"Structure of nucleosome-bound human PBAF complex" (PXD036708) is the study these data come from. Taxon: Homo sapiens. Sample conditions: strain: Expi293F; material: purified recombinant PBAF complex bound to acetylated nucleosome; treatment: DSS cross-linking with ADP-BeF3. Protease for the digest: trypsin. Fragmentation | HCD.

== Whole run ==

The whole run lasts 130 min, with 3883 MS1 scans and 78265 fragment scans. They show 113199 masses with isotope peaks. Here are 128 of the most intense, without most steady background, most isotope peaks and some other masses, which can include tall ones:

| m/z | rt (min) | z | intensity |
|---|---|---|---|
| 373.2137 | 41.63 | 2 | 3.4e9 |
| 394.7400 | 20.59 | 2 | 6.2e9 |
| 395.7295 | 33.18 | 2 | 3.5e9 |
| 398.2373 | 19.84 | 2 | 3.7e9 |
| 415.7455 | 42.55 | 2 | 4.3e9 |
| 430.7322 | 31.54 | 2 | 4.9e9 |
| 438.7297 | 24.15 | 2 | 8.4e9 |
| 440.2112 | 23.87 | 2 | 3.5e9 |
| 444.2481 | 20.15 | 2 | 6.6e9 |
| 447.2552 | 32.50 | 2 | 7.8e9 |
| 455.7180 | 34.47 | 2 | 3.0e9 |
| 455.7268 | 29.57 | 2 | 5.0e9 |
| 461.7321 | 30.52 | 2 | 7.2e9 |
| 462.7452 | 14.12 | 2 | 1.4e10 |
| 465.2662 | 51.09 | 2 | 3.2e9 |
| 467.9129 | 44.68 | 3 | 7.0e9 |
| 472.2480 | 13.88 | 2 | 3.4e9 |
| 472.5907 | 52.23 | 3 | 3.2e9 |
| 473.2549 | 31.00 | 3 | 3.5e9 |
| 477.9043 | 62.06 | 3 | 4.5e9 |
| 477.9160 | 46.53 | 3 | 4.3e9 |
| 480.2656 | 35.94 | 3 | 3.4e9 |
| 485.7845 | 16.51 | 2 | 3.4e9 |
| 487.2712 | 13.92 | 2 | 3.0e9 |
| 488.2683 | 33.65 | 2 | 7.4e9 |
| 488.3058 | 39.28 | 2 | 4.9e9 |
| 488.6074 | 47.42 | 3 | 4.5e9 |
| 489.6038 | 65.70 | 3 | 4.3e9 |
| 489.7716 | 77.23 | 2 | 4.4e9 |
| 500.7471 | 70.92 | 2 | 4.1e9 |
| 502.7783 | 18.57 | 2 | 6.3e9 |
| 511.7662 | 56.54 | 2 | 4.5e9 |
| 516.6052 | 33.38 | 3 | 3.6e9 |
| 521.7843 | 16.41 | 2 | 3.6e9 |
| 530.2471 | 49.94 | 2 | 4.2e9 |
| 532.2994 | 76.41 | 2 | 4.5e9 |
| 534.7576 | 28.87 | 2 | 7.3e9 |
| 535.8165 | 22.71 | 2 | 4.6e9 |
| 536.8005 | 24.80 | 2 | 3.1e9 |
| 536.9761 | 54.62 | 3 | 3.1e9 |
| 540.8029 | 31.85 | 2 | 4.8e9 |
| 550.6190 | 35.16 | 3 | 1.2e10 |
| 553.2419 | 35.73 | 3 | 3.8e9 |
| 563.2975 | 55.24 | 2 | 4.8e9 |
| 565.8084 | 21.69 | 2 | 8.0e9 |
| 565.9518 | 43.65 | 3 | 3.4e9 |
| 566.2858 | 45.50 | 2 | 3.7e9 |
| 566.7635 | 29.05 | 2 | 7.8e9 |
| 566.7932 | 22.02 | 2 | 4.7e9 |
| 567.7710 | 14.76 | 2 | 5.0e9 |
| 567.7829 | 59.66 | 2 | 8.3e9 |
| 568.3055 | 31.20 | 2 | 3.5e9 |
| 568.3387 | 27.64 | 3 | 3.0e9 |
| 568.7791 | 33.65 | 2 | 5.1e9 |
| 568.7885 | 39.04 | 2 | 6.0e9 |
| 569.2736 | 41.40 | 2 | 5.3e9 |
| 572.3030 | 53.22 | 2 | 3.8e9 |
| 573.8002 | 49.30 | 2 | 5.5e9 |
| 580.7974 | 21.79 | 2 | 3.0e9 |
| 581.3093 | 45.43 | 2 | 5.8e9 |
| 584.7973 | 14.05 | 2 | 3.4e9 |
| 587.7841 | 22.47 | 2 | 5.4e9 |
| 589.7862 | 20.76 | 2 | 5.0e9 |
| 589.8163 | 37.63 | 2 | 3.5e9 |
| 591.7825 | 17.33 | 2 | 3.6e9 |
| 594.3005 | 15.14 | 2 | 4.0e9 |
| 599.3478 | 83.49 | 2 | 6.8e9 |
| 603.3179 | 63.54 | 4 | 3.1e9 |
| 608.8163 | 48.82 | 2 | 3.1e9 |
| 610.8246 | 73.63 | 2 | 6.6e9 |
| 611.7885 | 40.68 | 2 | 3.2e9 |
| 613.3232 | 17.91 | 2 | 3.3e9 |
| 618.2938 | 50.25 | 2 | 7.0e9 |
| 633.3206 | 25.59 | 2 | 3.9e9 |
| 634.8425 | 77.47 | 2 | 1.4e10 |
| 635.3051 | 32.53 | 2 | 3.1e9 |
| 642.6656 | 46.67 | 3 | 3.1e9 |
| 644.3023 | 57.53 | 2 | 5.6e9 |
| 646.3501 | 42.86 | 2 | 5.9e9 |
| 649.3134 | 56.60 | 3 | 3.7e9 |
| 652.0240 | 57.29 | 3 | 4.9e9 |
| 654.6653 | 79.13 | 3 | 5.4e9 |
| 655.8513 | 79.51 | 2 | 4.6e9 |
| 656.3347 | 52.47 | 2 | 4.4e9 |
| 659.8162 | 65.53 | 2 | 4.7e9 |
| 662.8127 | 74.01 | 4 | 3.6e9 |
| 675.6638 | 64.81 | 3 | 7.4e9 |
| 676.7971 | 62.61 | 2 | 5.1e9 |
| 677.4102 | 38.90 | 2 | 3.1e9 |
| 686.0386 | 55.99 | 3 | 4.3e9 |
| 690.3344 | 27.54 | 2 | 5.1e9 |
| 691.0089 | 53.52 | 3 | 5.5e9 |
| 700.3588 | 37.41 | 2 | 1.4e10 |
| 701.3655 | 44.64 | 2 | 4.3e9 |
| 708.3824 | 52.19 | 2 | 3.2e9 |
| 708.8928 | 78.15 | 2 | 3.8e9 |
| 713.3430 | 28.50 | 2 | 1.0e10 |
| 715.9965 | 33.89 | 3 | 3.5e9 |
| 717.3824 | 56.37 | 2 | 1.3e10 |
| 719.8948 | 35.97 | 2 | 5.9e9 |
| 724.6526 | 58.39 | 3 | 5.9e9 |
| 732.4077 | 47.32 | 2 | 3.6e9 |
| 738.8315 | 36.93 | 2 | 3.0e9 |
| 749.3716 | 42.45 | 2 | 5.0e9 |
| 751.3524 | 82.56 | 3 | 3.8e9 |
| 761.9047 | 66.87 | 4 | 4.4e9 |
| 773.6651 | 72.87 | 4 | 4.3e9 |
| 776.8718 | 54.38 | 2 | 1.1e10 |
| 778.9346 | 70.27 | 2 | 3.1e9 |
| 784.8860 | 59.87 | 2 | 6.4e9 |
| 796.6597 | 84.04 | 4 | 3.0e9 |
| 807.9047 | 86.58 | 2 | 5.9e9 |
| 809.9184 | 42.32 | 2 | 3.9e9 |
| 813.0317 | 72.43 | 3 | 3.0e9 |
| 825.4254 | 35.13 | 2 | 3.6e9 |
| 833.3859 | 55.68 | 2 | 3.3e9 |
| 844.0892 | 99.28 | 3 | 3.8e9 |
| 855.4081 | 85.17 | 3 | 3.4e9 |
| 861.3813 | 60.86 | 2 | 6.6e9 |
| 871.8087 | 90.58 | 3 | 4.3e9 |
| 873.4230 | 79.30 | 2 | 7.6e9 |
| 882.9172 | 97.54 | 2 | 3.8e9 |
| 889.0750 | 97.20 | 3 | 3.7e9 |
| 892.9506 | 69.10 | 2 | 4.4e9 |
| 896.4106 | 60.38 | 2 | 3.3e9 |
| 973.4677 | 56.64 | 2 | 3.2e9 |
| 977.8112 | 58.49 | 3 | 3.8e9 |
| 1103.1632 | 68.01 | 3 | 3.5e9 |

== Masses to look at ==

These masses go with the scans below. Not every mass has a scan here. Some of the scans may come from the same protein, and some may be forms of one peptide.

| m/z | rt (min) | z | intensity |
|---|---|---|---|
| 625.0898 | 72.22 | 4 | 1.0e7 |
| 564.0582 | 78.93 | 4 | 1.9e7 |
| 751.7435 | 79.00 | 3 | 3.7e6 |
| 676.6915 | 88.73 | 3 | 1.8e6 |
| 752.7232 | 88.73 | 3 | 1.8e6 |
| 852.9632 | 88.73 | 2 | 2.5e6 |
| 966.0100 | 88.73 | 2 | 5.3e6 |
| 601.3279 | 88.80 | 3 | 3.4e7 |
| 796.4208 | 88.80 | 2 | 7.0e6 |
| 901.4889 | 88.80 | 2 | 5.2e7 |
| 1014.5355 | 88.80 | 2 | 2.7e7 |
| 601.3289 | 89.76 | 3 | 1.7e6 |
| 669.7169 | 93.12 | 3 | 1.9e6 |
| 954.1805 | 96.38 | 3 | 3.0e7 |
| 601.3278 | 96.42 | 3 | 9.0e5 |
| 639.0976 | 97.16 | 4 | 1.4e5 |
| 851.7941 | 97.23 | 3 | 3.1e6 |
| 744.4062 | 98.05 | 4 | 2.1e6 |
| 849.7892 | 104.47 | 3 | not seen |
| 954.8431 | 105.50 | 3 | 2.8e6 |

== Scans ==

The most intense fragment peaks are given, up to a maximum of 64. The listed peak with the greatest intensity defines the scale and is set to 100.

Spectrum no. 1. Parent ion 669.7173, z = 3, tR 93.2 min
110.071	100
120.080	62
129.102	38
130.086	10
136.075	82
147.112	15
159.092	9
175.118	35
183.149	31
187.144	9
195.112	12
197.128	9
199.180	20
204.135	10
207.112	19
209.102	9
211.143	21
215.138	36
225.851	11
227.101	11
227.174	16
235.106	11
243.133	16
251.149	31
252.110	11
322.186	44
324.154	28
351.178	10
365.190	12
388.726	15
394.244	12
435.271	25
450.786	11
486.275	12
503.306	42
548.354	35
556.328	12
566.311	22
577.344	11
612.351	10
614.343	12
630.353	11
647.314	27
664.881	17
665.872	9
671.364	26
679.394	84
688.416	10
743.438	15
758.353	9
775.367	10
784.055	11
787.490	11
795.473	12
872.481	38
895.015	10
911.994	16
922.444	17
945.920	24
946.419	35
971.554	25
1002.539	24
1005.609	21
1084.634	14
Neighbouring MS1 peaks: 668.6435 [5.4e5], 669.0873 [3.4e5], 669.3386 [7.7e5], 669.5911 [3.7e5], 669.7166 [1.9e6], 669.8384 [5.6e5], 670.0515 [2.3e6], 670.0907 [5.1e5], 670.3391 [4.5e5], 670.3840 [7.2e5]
What it could be: {"LHALLMPPEPIIINHVIS": 0.99}
Labelled peaks: 795.473: y7, 1005.609: y9, 503.306: y9++, 664.881: y12++, 251.149: b2, 322.186: b3, 435.271: b4, 548.354: b5, 679.394: b6, 388.726: b7++, 1002.539: b9, 895.015: b16++, 324.154: internal PPE, 351.178: internal NHV, 365.190: internal INH, 688.416: internal PIIINH, 110.071: immonium H

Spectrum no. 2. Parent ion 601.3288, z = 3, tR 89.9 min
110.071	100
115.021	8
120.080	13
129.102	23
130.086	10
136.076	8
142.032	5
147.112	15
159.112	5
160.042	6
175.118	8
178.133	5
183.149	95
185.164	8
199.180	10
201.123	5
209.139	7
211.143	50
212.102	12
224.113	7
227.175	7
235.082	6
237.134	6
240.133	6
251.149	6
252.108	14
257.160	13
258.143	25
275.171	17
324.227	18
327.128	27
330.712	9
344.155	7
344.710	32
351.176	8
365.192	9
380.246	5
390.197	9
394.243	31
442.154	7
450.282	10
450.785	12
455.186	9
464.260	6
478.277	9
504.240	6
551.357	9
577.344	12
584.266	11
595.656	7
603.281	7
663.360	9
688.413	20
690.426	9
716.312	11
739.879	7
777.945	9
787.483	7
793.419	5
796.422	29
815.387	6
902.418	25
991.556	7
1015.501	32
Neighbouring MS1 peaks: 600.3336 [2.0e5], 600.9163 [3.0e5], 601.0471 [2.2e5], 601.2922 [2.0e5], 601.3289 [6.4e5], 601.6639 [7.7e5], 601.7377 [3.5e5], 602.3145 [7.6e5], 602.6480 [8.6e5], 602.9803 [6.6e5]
What it could be: {"PIIINHVISVDPNDQK": 0.99}
Labelled peaks: 147.112: y1, 275.171: y2, 390.197: y3, 504.240: y4, 716.312: y6, 815.387: y7, 902.418: y8, 1015.501: y9, 739.879: y13++, 796.422: y14++, 211.143: b2, 324.227: b3, 551.357: b5, 688.413: b6, 344.710: b6++, 787.483: b7, 394.243: b7++, 450.785: b8++, 129.102: y1-H2O, 130.086: y1-NH3, 257.160: y2-H2O, 258.143: y2-NH3, 584.266: y5-NH3, 183.149: a2, 595.656: precursor-NH3+++, 199.180: internal II-CO, 201.123: internal IS, 209.139: internal HV-CO, 212.102: internal PN, 224.113: internal NH-CO, 227.175: internal II, 237.134: internal HV, 252.108: internal NH, 327.128: internal DPN, 351.176: internal NHV, 365.192: internal INH, 442.154: internal DPND, 455.186: internal PNDQ, 464.260: internal INHV, 478.277: internal IINH, 110.071: immonium H

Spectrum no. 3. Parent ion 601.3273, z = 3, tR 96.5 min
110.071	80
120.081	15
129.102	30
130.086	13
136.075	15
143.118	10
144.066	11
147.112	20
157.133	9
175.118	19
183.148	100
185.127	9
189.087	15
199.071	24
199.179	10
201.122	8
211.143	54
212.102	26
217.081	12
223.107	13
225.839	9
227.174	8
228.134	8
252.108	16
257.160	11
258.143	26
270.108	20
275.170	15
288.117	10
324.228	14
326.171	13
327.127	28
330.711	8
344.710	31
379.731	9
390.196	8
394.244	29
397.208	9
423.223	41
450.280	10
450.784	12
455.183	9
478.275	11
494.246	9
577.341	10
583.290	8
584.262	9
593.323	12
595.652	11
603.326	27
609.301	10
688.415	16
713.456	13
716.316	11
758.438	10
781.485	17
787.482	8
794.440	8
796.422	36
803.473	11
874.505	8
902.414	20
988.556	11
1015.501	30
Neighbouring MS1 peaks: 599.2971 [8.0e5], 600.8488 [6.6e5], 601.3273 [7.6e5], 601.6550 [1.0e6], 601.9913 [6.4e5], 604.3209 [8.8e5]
Same precursor as scan 2, but 7 min later. The peaks in common include scan 2's b8++, y1, y2, y3, y6, y8, y9 and y14++.
What it could be: {"PIIINHVISVDPNDQK": 0.99}
Labelled peaks: 147.112: y1, 275.170: y2, 390.196: y3, 716.316: y6, 902.414: y8, 1015.501: y9, 796.422: y14++, 211.143: b2, 324.228: b3, 688.415: b6, 344.710: b6++, 787.482: b7, 394.244: b7++, 450.784: b8++, 129.102: y1-H2O, 130.086: y1-NH3, 257.160: y2-H2O, 258.143: y2-NH3, 584.262: y5-NH3, 183.148: a2, 595.652: precursor-NH3+++, 199.179: internal II-CO, 201.122: internal IS, 212.102: internal PN, 227.174: internal II, 228.134: internal IN, 252.108: internal NH, 327.127: internal DPN, 478.275: internal IINH, 110.071: immonium H

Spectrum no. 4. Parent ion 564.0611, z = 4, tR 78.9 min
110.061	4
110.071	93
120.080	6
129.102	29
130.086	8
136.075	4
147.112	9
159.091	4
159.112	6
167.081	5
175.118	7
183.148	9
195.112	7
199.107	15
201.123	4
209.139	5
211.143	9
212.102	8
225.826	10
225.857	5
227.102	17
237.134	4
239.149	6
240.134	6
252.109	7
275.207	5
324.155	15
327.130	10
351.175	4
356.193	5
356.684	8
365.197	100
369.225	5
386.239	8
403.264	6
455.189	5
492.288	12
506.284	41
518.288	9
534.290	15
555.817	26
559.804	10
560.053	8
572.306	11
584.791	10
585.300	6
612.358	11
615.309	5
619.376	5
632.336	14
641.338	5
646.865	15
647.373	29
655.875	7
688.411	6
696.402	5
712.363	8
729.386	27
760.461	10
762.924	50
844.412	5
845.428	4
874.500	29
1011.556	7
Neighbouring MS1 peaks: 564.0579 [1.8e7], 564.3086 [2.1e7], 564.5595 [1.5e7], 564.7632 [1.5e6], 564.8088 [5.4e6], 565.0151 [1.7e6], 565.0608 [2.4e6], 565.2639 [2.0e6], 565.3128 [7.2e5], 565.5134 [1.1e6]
What it could be: {"PPEPIIINHVISVDPNDQKK": 0.99}
Labelled peaks: 147.112: y1, 275.207: y2, 403.264: y3, 518.288: y4, 632.336: y5, 729.386: y6, 365.197: y6++, 844.412: y7, 572.306: y10++, 195.112: b2, 324.155: b3, 534.290: b5, 647.373: b6, 760.461: b7, 874.500: b8, 1011.556: b9, 506.284: b9++, 555.817: b10++, 612.358: b11++, 655.875: b12++, 762.924: b14++, 129.102: y1-H2O, 130.086: y1-NH3, 386.239: y3-NH3, 615.309: y5-NH3, 712.363: y6-NH3, 356.193: y6-H2O++, 356.684: y6-NH3++, 646.865: b12-H2O++, 696.402: b13-H2O++, 619.376: a6, 559.804: precursor-NH3++++, 183.148: internal PI-CO, 199.107: internal PE-CO, 201.123: internal IS, 209.139: internal HV-CO, 211.143: internal PI, 212.102: internal PN, 227.102: internal PE, 237.134: internal HV, 252.109: internal NH, 327.130: internal DPN, 351.175: internal NHV, 455.189: internal PNDQ, 688.411: internal PIIINH, 110.071: immonium H, 560.053: precursor-NH3++++ M+1

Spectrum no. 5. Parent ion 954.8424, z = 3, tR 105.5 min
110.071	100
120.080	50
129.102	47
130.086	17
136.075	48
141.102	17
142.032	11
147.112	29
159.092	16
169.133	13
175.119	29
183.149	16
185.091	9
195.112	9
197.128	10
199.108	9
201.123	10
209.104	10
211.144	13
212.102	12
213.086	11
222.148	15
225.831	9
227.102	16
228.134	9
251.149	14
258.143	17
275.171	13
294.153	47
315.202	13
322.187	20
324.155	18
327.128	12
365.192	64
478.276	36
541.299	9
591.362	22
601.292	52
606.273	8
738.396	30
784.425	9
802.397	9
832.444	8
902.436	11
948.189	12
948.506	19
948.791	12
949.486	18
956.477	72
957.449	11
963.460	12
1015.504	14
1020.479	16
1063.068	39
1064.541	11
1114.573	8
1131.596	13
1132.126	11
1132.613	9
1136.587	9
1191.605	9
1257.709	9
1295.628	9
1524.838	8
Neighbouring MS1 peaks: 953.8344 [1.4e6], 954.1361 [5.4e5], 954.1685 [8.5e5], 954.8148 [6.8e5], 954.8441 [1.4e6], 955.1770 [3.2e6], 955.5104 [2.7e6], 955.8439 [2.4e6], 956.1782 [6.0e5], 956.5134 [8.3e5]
What it could be: {"(+43.01)-LHALLM(+15.99)PPEPIIINHVISVDPNDQK": 0.40}
Labelled peaks: 147.112: y1, 275.171: y2, 601.292: y5, 1015.504: y9, 1114.573: y10, 1063.068: y19++, 1136.587: y20++, 294.153: b2, 365.192: b3, 478.276: b4, 591.362: b5, 738.396: b6, 130.086: y1-NH3, 258.143: y2-NH3, 129.102: a1, 183.149: internal PI-CO, 185.091: internal DP-CO, 195.112: internal PP, 199.108: internal PE-CO, 201.123: internal IS, 209.104: internal HA, 211.144: internal PI, 212.102: internal PN, 213.086: internal DP, 227.102: internal PE, 228.134: internal IN, 322.187: internal HAL, 324.155: internal PPE, 327.128: internal DPN, 110.071: immonium H

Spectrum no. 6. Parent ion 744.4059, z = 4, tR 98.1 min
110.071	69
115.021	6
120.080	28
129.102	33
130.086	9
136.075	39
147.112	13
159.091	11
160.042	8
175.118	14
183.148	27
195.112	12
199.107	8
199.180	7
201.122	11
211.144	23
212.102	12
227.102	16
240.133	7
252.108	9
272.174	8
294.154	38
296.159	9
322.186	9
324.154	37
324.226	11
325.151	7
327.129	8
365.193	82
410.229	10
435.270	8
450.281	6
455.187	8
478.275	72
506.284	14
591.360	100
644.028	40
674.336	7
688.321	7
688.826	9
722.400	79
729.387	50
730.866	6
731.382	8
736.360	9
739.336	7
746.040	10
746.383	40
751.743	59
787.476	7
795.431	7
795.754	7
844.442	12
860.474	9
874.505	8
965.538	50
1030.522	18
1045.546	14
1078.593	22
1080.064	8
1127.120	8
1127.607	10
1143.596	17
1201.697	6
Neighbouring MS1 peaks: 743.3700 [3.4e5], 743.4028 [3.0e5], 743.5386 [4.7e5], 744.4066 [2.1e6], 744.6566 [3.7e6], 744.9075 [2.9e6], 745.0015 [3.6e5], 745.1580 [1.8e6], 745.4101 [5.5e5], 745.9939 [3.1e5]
What it could be: {"(+43.01)-LHALLMPPEPIIINHVISVDPNDQKK": 0.35}
Labelled peaks: 147.112: y1, 729.387: y6, 1030.522: y9, 1143.596: y10, 860.474: y15++, 965.538: y17++, 644.028: y17+++, 1078.593: y19++, 1127.120: y20++, 751.743: y20+++, 795.431: y21+++, 294.154: b2, 365.193: b3, 478.275: b4, 591.360: b5, 722.400: b6, 410.229: b7++, 1045.546: b9, 130.086: y1-NH3, 129.102: a1, 450.281: a4, 183.148: internal PI-CO, 195.112: internal PP, 199.107: internal PE-CO, 201.122: internal IS, 211.144: internal PI, 212.102: internal PN, 227.102: internal PE, 252.108: internal NH, 322.186: internal HAL, 324.154: internal PPE, 324.226: internal PII, 327.129: internal DPN, 435.270: internal HALL, 455.187: internal PNDQ, 110.071: immonium H

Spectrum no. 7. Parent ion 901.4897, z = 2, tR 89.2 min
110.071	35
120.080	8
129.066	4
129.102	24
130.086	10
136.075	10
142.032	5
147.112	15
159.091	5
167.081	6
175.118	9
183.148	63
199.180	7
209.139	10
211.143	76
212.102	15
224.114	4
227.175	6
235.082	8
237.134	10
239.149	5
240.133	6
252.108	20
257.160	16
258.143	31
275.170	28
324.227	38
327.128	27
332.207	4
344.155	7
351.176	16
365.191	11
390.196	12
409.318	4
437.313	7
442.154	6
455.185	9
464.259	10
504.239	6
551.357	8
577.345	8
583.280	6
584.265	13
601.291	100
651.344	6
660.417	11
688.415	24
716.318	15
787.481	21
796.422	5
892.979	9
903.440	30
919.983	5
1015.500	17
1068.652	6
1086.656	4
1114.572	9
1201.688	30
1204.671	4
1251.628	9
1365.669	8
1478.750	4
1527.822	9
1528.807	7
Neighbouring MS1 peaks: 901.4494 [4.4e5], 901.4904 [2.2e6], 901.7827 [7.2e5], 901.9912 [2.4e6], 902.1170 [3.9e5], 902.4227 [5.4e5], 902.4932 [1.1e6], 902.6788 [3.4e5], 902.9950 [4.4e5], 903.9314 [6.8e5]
The same neutral mass as scan 2, in a different charge state. Shared peaks include that scan's b7, y1, y2, y3, y4, y6, y9 and y14++.
What it could be: {"PIIINHVISVDPNDQK": 0.99}
Labelled peaks: 147.112: y1, 275.170: y2, 390.196: y3, 504.239: y4, 601.291: y5, 716.318: y6, 1015.500: y9, 1114.572: y10, 1251.628: y11, 1365.669: y12, 1478.750: y13, 796.422: y14++, 211.143: b2, 324.227: b3, 437.313: b4, 551.357: b5, 688.415: b6, 787.481: b7, 1086.656: b10, 1201.688: b11, 1527.822: b14, 129.102: y1-H2O, 130.086: y1-NH3, 257.160: y2-H2O, 258.143: y2-NH3, 583.280: y5-H2O, 584.265: y5-NH3, 1068.652: b10-H2O, 183.148: a2, 409.318: a4, 660.417: a6, 892.979: precursor-NH3++, 199.180: internal II-CO, 209.139: internal HV-CO, 212.102: internal PN, 224.114: internal NH-CO, 227.175: internal II, 237.134: internal HV, 252.108: internal NH, 327.128: internal DPN, 351.176: internal NHV, 365.191: internal INH, 442.154: internal DPND, 455.185: internal PNDQ, 464.259: internal INHV, 110.071: immonium H

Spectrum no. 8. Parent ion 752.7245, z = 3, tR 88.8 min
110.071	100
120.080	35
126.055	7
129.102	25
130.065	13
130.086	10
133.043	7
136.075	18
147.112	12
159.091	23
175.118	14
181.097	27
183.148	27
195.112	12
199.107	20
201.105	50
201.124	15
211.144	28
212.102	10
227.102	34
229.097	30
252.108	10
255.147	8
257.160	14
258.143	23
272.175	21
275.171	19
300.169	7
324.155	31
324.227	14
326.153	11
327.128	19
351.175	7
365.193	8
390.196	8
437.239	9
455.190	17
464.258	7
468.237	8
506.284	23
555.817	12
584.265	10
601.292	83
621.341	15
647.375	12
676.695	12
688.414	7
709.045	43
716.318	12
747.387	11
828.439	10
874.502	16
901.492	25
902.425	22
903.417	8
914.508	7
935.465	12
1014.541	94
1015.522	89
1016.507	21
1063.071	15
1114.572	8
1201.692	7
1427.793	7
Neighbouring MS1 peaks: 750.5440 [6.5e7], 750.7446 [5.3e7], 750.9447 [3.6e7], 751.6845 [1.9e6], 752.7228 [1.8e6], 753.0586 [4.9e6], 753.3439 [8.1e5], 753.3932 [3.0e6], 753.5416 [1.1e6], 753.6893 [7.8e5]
Against scan 7, the neutral mass is about 454.19 Da heavier. Recurring here: scan 7's y1, y2, y3, y5, y6 and y10.
What it could be: {"MPPEPIIINHVISVDPNDQK": 0.99}
Labelled peaks: 147.112: y1, 275.171: y2, 390.196: y3, 601.292: y5, 716.318: y6, 902.425: y8, 1114.572: y10, 901.492: y16++, 1014.541: y18++, 676.695: y18+++, 1063.071: y19++, 709.045: y19+++, 229.097: b2, 326.153: b3, 455.190: b4, 621.341: b11++, 828.439: b15++, 129.102: y1-H2O, 130.086: y1-NH3, 257.160: y2-H2O, 258.143: y2-NH3, 584.265: y5-NH3, 201.105: a2, 183.148: internal PI-CO, 195.112: internal PP, 199.107: internal PE-CO, 201.124: internal IS, 211.144: internal PI, 212.102: internal PN, 227.102: internal PE, 252.108: internal NH, 324.155: internal PPE, 324.227: internal PII, 327.128: internal DPN, 351.175: internal NHV, 365.193: internal INH, 437.239: internal PEPI, 464.258: internal INHV, 647.375: internal PPEPII, 688.414: internal PIIINH, 110.071: immonium H

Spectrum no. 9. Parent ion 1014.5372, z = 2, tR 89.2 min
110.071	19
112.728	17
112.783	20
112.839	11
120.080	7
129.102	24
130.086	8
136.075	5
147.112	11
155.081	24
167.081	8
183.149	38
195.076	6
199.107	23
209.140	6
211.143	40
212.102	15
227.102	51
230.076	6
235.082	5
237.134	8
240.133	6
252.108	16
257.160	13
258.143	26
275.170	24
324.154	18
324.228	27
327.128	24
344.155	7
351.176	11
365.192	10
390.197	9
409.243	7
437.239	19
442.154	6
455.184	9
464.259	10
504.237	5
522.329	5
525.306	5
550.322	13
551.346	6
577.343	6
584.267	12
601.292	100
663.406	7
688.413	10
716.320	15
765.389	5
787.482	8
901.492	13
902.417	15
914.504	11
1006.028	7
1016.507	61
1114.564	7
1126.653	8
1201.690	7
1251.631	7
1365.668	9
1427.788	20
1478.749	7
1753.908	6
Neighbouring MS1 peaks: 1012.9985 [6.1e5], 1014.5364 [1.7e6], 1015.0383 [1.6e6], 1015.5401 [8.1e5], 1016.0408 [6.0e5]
Compared with scan 7, this peptide measures about 226.10 Da heavier. The two peak together, so the shorter may have broken off the longer in the ion source. Shared peaks include scan 7's y3, y4, y5, y6, y10, y11, y12 and y13. Shifted by that mass: scan 7's b2 to 437.239 (b4 here), b3 to 550.322 (b5 here), b4 to 663.406 (b6 here), b6 to 914.504 (b8 here), b11 to 1427.788 (b13 here).
What it could be: {"PEPIIINHVISVDPNDQK": 0.99}
Labelled peaks: 147.112: y1, 275.170: y2, 390.197: y3, 504.237: y4, 601.292: y5, 716.320: y6, 902.417: y8, 1114.564: y10, 1251.631: y11, 1365.668: y12, 1478.749: y13, 901.492: y16++, 227.102: b2, 324.154: b3, 437.239: b4, 550.322: b5, 663.406: b6, 914.504: b8, 1126.653: b10, 1427.788: b13, 1753.908: b16, 129.102: y1-H2O, 130.086: y1-NH3, 257.160: y2-H2O, 258.143: y2-NH3, 584.267: y5-NH3, 199.107: a2, 409.243: a4, 522.329: a5, 1006.028: precursor-NH3++, 183.149: internal PI-CO, 209.140: internal HV-CO, 211.143: internal PI, 212.102: internal PN, 230.076: internal ND, 237.134: internal HV, 252.108: internal NH, 324.228: internal PII, 327.128: internal DPN, 351.176: internal NHV, 365.192: internal INH, 442.154: internal DPND, 455.184: internal PNDQ, 464.259: internal INHV, 688.413: internal PIIINH, 110.071: immonium H

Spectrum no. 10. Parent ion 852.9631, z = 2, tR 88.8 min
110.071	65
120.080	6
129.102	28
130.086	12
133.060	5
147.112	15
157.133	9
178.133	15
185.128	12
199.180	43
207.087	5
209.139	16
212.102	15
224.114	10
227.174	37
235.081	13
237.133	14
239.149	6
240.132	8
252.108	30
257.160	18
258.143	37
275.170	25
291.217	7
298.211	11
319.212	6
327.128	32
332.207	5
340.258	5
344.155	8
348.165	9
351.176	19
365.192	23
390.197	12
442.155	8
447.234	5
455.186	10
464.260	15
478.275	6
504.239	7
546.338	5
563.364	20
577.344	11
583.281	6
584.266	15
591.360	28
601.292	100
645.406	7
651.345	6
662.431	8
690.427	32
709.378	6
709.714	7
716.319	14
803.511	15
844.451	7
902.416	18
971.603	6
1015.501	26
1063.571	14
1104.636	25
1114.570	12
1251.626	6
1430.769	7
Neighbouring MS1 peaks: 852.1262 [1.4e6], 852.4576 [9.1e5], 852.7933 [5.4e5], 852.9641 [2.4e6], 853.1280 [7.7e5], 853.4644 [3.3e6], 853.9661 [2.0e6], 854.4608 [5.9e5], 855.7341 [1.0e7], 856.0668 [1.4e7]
Relative to scan 3, the neutral mass is about 97.05 Da lighter. Shared peaks include scan 3's y1, y2, y3, y6, y8 and y9. Shifted by that mass: scan 3's b3 to 227.174 (b2 here), b6 to 591.360 (b5 here), b7 to 690.427 (b6 here).
What it could be: {"IIINHVISVDPNDQK": 0.99}
Labelled peaks: 147.112: y1, 275.170: y2, 390.197: y3, 504.239: y4, 601.292: y5, 716.319: y6, 902.416: y8, 1015.501: y9, 1114.570: y10, 1251.626: y11, 227.174: b2, 340.258: b3, 591.360: b5, 690.427: b6, 803.511: b7, 1104.636: b10, 1430.769: b13, 129.102: y1-H2O, 130.086: y1-NH3, 257.160: y2-H2O, 258.143: y2-NH3, 583.281: y5-H2O, 584.266: y5-NH3, 971.603: b9-H2O, 199.180: a2, 563.364: a5, 662.431: a6, 844.451: precursor-NH3++, 209.139: internal HV-CO, 212.102: internal PN, 224.114: internal NH-CO, 237.133: internal HV, 252.108: internal NH, 327.128: internal DPN, 351.176: internal NHV, 365.192: internal INH, 442.155: internal DPND, 455.186: internal PNDQ, 464.260: internal INHV, 478.275: internal IINH, 110.071: immonium H

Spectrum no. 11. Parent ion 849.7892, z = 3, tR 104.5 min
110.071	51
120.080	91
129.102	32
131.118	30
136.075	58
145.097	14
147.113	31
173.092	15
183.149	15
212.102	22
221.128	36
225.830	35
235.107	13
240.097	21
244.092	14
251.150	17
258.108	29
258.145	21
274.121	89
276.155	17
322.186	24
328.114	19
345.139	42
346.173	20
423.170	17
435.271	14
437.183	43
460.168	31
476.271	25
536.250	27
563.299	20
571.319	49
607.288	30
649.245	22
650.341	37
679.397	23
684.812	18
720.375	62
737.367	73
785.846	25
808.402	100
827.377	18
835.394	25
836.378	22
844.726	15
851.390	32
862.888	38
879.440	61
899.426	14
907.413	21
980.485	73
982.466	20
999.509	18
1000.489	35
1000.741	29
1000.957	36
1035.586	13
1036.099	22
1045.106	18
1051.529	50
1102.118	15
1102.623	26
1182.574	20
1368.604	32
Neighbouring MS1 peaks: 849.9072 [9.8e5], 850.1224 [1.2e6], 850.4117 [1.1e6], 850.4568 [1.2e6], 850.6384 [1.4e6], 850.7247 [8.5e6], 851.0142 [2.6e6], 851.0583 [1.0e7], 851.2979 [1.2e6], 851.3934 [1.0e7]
Against scan 1, this peptide measures about 540.22 Da heavier. The peaks in common include that scan's b2, b3, b4 and b6.
What it could be: {"LHALLMPPEPIIINHVISVDPND": 0.80}
Labelled peaks: 345.139: y3, 460.168: y4, 251.150: b2, 322.186: b3, 435.271: b4, 679.397: b6, 1102.118: b20++, 328.114: y3-NH3, 1036.099: b19-NH3++, 110.071: immonium H, 1102.623: b20++ M+1

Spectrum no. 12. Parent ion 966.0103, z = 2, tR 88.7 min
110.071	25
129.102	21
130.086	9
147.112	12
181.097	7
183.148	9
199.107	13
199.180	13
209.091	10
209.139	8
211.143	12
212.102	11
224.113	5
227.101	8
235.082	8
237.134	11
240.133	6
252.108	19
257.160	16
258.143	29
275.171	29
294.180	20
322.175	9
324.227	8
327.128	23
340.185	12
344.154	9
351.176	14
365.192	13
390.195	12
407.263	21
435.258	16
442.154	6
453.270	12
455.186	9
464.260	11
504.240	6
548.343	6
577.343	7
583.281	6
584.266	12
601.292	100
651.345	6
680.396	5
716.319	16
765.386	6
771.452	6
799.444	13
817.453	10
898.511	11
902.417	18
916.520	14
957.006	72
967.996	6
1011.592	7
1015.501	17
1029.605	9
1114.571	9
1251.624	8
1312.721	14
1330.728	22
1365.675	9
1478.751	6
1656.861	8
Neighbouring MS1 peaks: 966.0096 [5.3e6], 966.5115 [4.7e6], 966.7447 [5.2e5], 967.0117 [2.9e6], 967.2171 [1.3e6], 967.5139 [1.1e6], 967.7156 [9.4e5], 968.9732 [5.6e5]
Compared with scan 9, this peptide measures about 97.05 Da lighter. Recurring here: that scan's y4, y5, y6, y8, y10, y11, y12 and y13. Moved by the same mass: scan 9's b3 to 227.101 (b2 here), b4 to 340.185 (b3 here), b5 to 453.270 (b4 here), b8 to 817.453 (b7 here), b10 to 1029.605 (b9 here).
What it could be: {"EPIIINHVISVDPNDQK": 0.99}
Labelled peaks: 147.112: y1, 275.171: y2, 390.195: y3, 504.240: y4, 601.292: y5, 716.319: y6, 902.417: y8, 1015.501: y9, 1114.571: y10, 1251.624: y11, 1365.675: y12, 1478.751: y13, 227.101: b2, 340.185: b3, 453.270: b4, 680.396: b6, 817.453: b7, 916.520: b8, 1029.605: b9, 1330.728: b12, 1656.861: b15, 129.102: y1-H2O, 130.086: y1-NH3, 257.160: y2-H2O, 258.143: y2-NH3, 583.281: y5-H2O, 584.266: y5-NH3, 209.091: b2-H2O, 322.175: b3-H2O, 435.258: b4-H2O, 548.343: b5-H2O, 799.444: b7-H2O, 898.511: b8-H2O, 1011.592: b9-H2O, 1312.721: b12-H2O, 199.107: a2, 957.006: precursor-H2O++, 183.148: internal PI-CO, 209.139: internal HV-CO, 211.143: internal PI, 212.102: internal PN, 224.113: internal NH-CO, 237.134: internal HV, 252.108: internal NH, 324.227: internal PII, 327.128: internal DPN, 351.176: internal NHV, 365.192: internal INH, 442.154: internal DPND, 455.186: internal PNDQ, 464.260: internal INHV, 110.071: immonium H

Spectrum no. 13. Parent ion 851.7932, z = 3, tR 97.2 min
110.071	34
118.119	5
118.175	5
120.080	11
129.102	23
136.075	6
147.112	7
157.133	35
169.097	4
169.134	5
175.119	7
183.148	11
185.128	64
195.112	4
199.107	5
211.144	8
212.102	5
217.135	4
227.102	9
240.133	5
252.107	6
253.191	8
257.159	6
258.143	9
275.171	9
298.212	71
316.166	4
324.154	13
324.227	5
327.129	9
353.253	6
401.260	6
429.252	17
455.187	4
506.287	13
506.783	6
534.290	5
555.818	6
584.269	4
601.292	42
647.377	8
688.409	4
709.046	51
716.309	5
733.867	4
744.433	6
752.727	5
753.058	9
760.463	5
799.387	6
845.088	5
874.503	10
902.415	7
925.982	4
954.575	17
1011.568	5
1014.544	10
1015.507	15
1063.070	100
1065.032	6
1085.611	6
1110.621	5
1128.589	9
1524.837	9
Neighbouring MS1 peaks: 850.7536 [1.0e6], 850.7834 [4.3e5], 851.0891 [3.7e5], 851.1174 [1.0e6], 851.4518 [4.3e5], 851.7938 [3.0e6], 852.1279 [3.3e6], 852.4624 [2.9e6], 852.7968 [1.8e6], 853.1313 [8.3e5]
Relative to scan 8, the neutral mass is about 297.21 Da heavier. The peaks in common include scan 8's y1, y2, y5, y6, y8, y18++ and y19++.
What it could be: {"ALLMPPEPIIINHVISVDPNDQK": 0.90}
Labelled peaks: 147.112: y1, 275.171: y2, 601.292: y5, 716.309: y6, 902.415: y8, 1015.507: y9, 1014.544: y18++, 1063.070: y19++, 1128.589: y20++, 752.727: y20+++, 185.128: b2, 298.212: b3, 429.252: b4, 129.102: y1-H2O, 257.159: y2-H2O, 258.143: y2-NH3, 584.269: y5-NH3, 157.133: a2, 401.260: a4, 183.148: internal PI-CO, 195.112: internal PP, 199.107: internal PE-CO, 211.144: internal PI, 212.102: internal PN, 227.102: internal PE, 252.107: internal NH, 324.154: internal PPE, 324.227: internal PII, 327.129: internal DPN, 455.187: internal PNDQ, 534.290: internal PPEPI, 647.377: internal PPEPII, 688.409: internal PIIINH, 110.071: immonium H, 753.058: y20+++ M+1

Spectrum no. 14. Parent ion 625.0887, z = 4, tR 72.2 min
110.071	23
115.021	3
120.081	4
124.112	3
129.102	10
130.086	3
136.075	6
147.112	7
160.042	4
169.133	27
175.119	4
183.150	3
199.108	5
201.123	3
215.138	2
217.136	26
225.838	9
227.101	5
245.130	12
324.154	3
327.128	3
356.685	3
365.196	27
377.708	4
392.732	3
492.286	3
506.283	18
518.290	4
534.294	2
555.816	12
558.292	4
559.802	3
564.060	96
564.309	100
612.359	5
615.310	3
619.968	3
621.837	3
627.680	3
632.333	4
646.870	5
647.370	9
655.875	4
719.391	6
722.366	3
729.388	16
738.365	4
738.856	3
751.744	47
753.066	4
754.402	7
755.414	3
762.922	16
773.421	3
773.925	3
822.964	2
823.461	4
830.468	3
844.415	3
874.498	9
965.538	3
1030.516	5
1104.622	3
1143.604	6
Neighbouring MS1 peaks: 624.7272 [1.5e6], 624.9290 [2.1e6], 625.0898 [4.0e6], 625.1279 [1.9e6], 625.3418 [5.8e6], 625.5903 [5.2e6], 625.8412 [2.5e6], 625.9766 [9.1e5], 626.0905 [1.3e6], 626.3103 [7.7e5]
Compared with scan 4, this peptide measures about 244.11 Da heavier. Recurring here: that scan's y1, y4, y5, y6, y6++ and y7.
What it could be: {"LMPPEPIIINHVISVDPNDQKK": 0.99}
Labelled peaks: 147.112: y1, 518.290: y4, 632.333: y5, 729.388: y6, 365.196: y6++, 844.415: y7, 1030.516: y9, 1143.604: y10, 621.837: y11++, 965.538: y17++, 719.391: y19+++, 751.744: y20+++, 564.060: y20++++, 245.130: b2, 129.102: y1-H2O, 130.086: y1-NH3, 615.310: y5-NH3, 356.685: y6-NH3++, 217.136: a2, 324.154: internal PPE, 327.128: internal DPN, 534.294: internal PPEPI, 647.370: internal PPEPII, 110.071: immonium H, 564.309: y20++++ M+1

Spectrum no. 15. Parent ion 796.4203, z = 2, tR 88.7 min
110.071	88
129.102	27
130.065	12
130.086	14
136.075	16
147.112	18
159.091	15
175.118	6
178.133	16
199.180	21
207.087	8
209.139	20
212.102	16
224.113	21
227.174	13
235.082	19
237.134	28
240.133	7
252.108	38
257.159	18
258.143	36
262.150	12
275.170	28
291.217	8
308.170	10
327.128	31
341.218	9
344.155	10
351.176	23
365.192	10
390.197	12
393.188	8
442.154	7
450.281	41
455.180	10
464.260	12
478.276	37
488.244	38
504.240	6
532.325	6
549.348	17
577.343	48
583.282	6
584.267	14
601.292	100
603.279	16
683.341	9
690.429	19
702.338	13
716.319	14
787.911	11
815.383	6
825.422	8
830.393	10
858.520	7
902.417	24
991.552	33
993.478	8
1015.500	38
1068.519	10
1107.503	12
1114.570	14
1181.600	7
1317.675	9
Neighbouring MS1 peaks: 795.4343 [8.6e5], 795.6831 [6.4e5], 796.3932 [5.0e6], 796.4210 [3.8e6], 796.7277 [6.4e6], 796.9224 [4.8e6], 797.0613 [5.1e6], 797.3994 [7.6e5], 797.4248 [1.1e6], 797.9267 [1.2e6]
Relative to scan 10, this peptide measures about 113.09 Da lighter. The peaks in common include scan 10's y2, y3, y4, y5, y6, y8, y9 and y10. Moved by the same mass: scan 10's b5 to 478.276 (b4 here), b6 to 577.343 (b5 here), b7 to 690.429 (b6 here), b10 to 991.552 (b9 here), b13 to 1317.675 (b12 here).
What it could be: {"IINHVISVDPNDQK": 0.99}
Labelled peaks: 147.112: y1, 275.170: y2, 390.197: y3, 504.240: y4, 601.292: y5, 716.319: y6, 815.383: y7, 902.417: y8, 1015.500: y9, 1114.570: y10, 683.341: y12++, 227.174: b2, 341.218: b3, 478.276: b4, 577.343: b5, 690.429: b6, 991.552: b9, 1317.675: b12, 129.102: y1-H2O, 130.086: y1-NH3, 257.159: y2-H2O, 258.143: y2-NH3, 583.282: y5-H2O, 584.267: y5-NH3, 858.520: b8-H2O, 199.180: a2, 450.281: a4, 549.348: a5, 787.911: precursor-NH3++, 209.139: internal HV-CO, 212.102: internal PN, 224.113: internal NH-CO, 237.134: internal HV, 252.108: internal NH, 327.128: internal DPN, 351.176: internal NHV, 365.192: internal INH, 442.154: internal DPND, 464.260: internal INHV, 110.071: immonium H

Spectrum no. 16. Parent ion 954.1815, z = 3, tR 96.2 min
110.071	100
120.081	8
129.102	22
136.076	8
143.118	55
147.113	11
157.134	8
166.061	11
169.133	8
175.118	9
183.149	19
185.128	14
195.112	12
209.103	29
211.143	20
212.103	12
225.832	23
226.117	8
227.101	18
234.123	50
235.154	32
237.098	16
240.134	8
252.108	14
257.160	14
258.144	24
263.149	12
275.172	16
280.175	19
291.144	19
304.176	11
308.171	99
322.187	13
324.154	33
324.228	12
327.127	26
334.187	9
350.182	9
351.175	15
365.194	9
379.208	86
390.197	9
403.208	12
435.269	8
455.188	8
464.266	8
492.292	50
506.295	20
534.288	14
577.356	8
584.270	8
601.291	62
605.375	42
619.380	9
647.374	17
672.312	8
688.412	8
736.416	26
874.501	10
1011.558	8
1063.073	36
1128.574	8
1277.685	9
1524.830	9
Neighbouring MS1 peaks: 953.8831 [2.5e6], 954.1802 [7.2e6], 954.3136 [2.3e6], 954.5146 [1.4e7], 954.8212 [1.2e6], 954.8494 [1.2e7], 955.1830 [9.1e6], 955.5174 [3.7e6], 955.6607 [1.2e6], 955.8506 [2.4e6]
What it could be: {"(+57.02)-LHALLMPPEPIIINHVISVDPNDQK": 0.35}
Labelled peaks: 147.113: y1, 275.172: y2, 390.197: y3, 601.291: y5, 1063.073: y19++, 308.171: b2, 379.208: b3, 492.292: b4, 605.375: b5, 736.416: b6, 129.102: y1-H2O, 257.160: y2-H2O, 258.144: y2-NH3, 584.270: y5-NH3, 143.118: a1, 280.175: a2, 157.134: internal AL-CO, 183.149: internal PI-CO, 185.128: internal AL, 195.112: internal PP, 209.103: internal HA, 211.143: internal PI, 212.103: internal PN, 227.101: internal PE, 252.108: internal NH, 322.187: internal HAL, 324.154: internal PPE, 324.228: internal PII, 327.127: internal DPN, 351.175: internal NHV, 365.194: internal INH, 435.269: internal HALL, 455.188: internal PNDQ, 534.288: internal PPEPI, 647.374: internal PPEPII, 688.412: internal PIIINH, 110.071: immonium H

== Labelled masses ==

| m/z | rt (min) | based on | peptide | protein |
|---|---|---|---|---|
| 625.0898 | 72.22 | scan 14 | LMPPEPIIINHVISVDPNDQKK | SMARCD1 |
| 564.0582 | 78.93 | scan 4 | PPEPIIINHVISVDPNDQKK | SMARCD1 |
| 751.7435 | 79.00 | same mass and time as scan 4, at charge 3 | PPEPIIINHVISVDPNDQKK | SMARCD1 |
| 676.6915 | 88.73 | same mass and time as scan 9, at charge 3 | PEPIIINHVISVDPNDQK | SMARCD1 |
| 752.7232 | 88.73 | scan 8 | MPPEPIIINHVISVDPNDQK | SMARCD1 |
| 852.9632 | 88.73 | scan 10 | IIINHVISVDPNDQK | SMARCD1 |
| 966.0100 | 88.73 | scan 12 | EPIIINHVISVDPNDQK | SMARCD1 |
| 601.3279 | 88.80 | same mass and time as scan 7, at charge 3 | PIIINHVISVDPNDQK | SMARCD1 |
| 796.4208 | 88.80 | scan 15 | IINHVISVDPNDQK | SMARCD1 |
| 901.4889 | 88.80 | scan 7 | PIIINHVISVDPNDQK | SMARCD1 |
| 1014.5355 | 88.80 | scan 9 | PEPIIINHVISVDPNDQK | SMARCD1 |
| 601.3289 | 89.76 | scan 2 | PIIINHVISVDPNDQK | SMARCD1 |
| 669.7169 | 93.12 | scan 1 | LHALLMPPEPIIINHVIS | SMARCD1 |
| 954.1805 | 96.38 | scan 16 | (+57.02)-LHALLMPPEPIIINHVISVDPNDQK (only a guess) | SMARCD1, if the peptide is right |
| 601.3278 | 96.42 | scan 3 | PIIINHVISVDPNDQK | SMARCD1 |
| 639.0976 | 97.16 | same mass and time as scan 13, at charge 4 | ALLMPPEPIIINHVISVDPNDQK | SMARCD1 |
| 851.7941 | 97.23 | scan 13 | ALLMPPEPIIINHVISVDPNDQK | SMARCD1 |
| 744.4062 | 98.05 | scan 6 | (+43.01)-LHALLMPPEPIIINHVISVDPNDQKK (only a guess) | SMARCD1, if the peptide is right |
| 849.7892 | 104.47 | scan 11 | LHALLMPPEPIIINHVISVDPND (uncertain) | SMARCD1, if the peptide is right |
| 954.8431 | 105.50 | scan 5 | (+43.01)-LHALLM(+15.99)PPEPIIINHVISVDPNDQK (only a guess) | SMARCD1, if the peptide is right |

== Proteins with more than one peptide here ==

- Scans 1, 2, 3, 4, 7, 8, 9, 10, 12, 13, 14 and 15: 10 peptides of SWI/SNF-related matrix-associated actin-dependent regulator of chromatin subfamily D member 1 (SMARCD1, Q96GM5). These scans cover residues 361-386 of its 515 residues. Scans 5, 6, 11 and 16 may belong here too.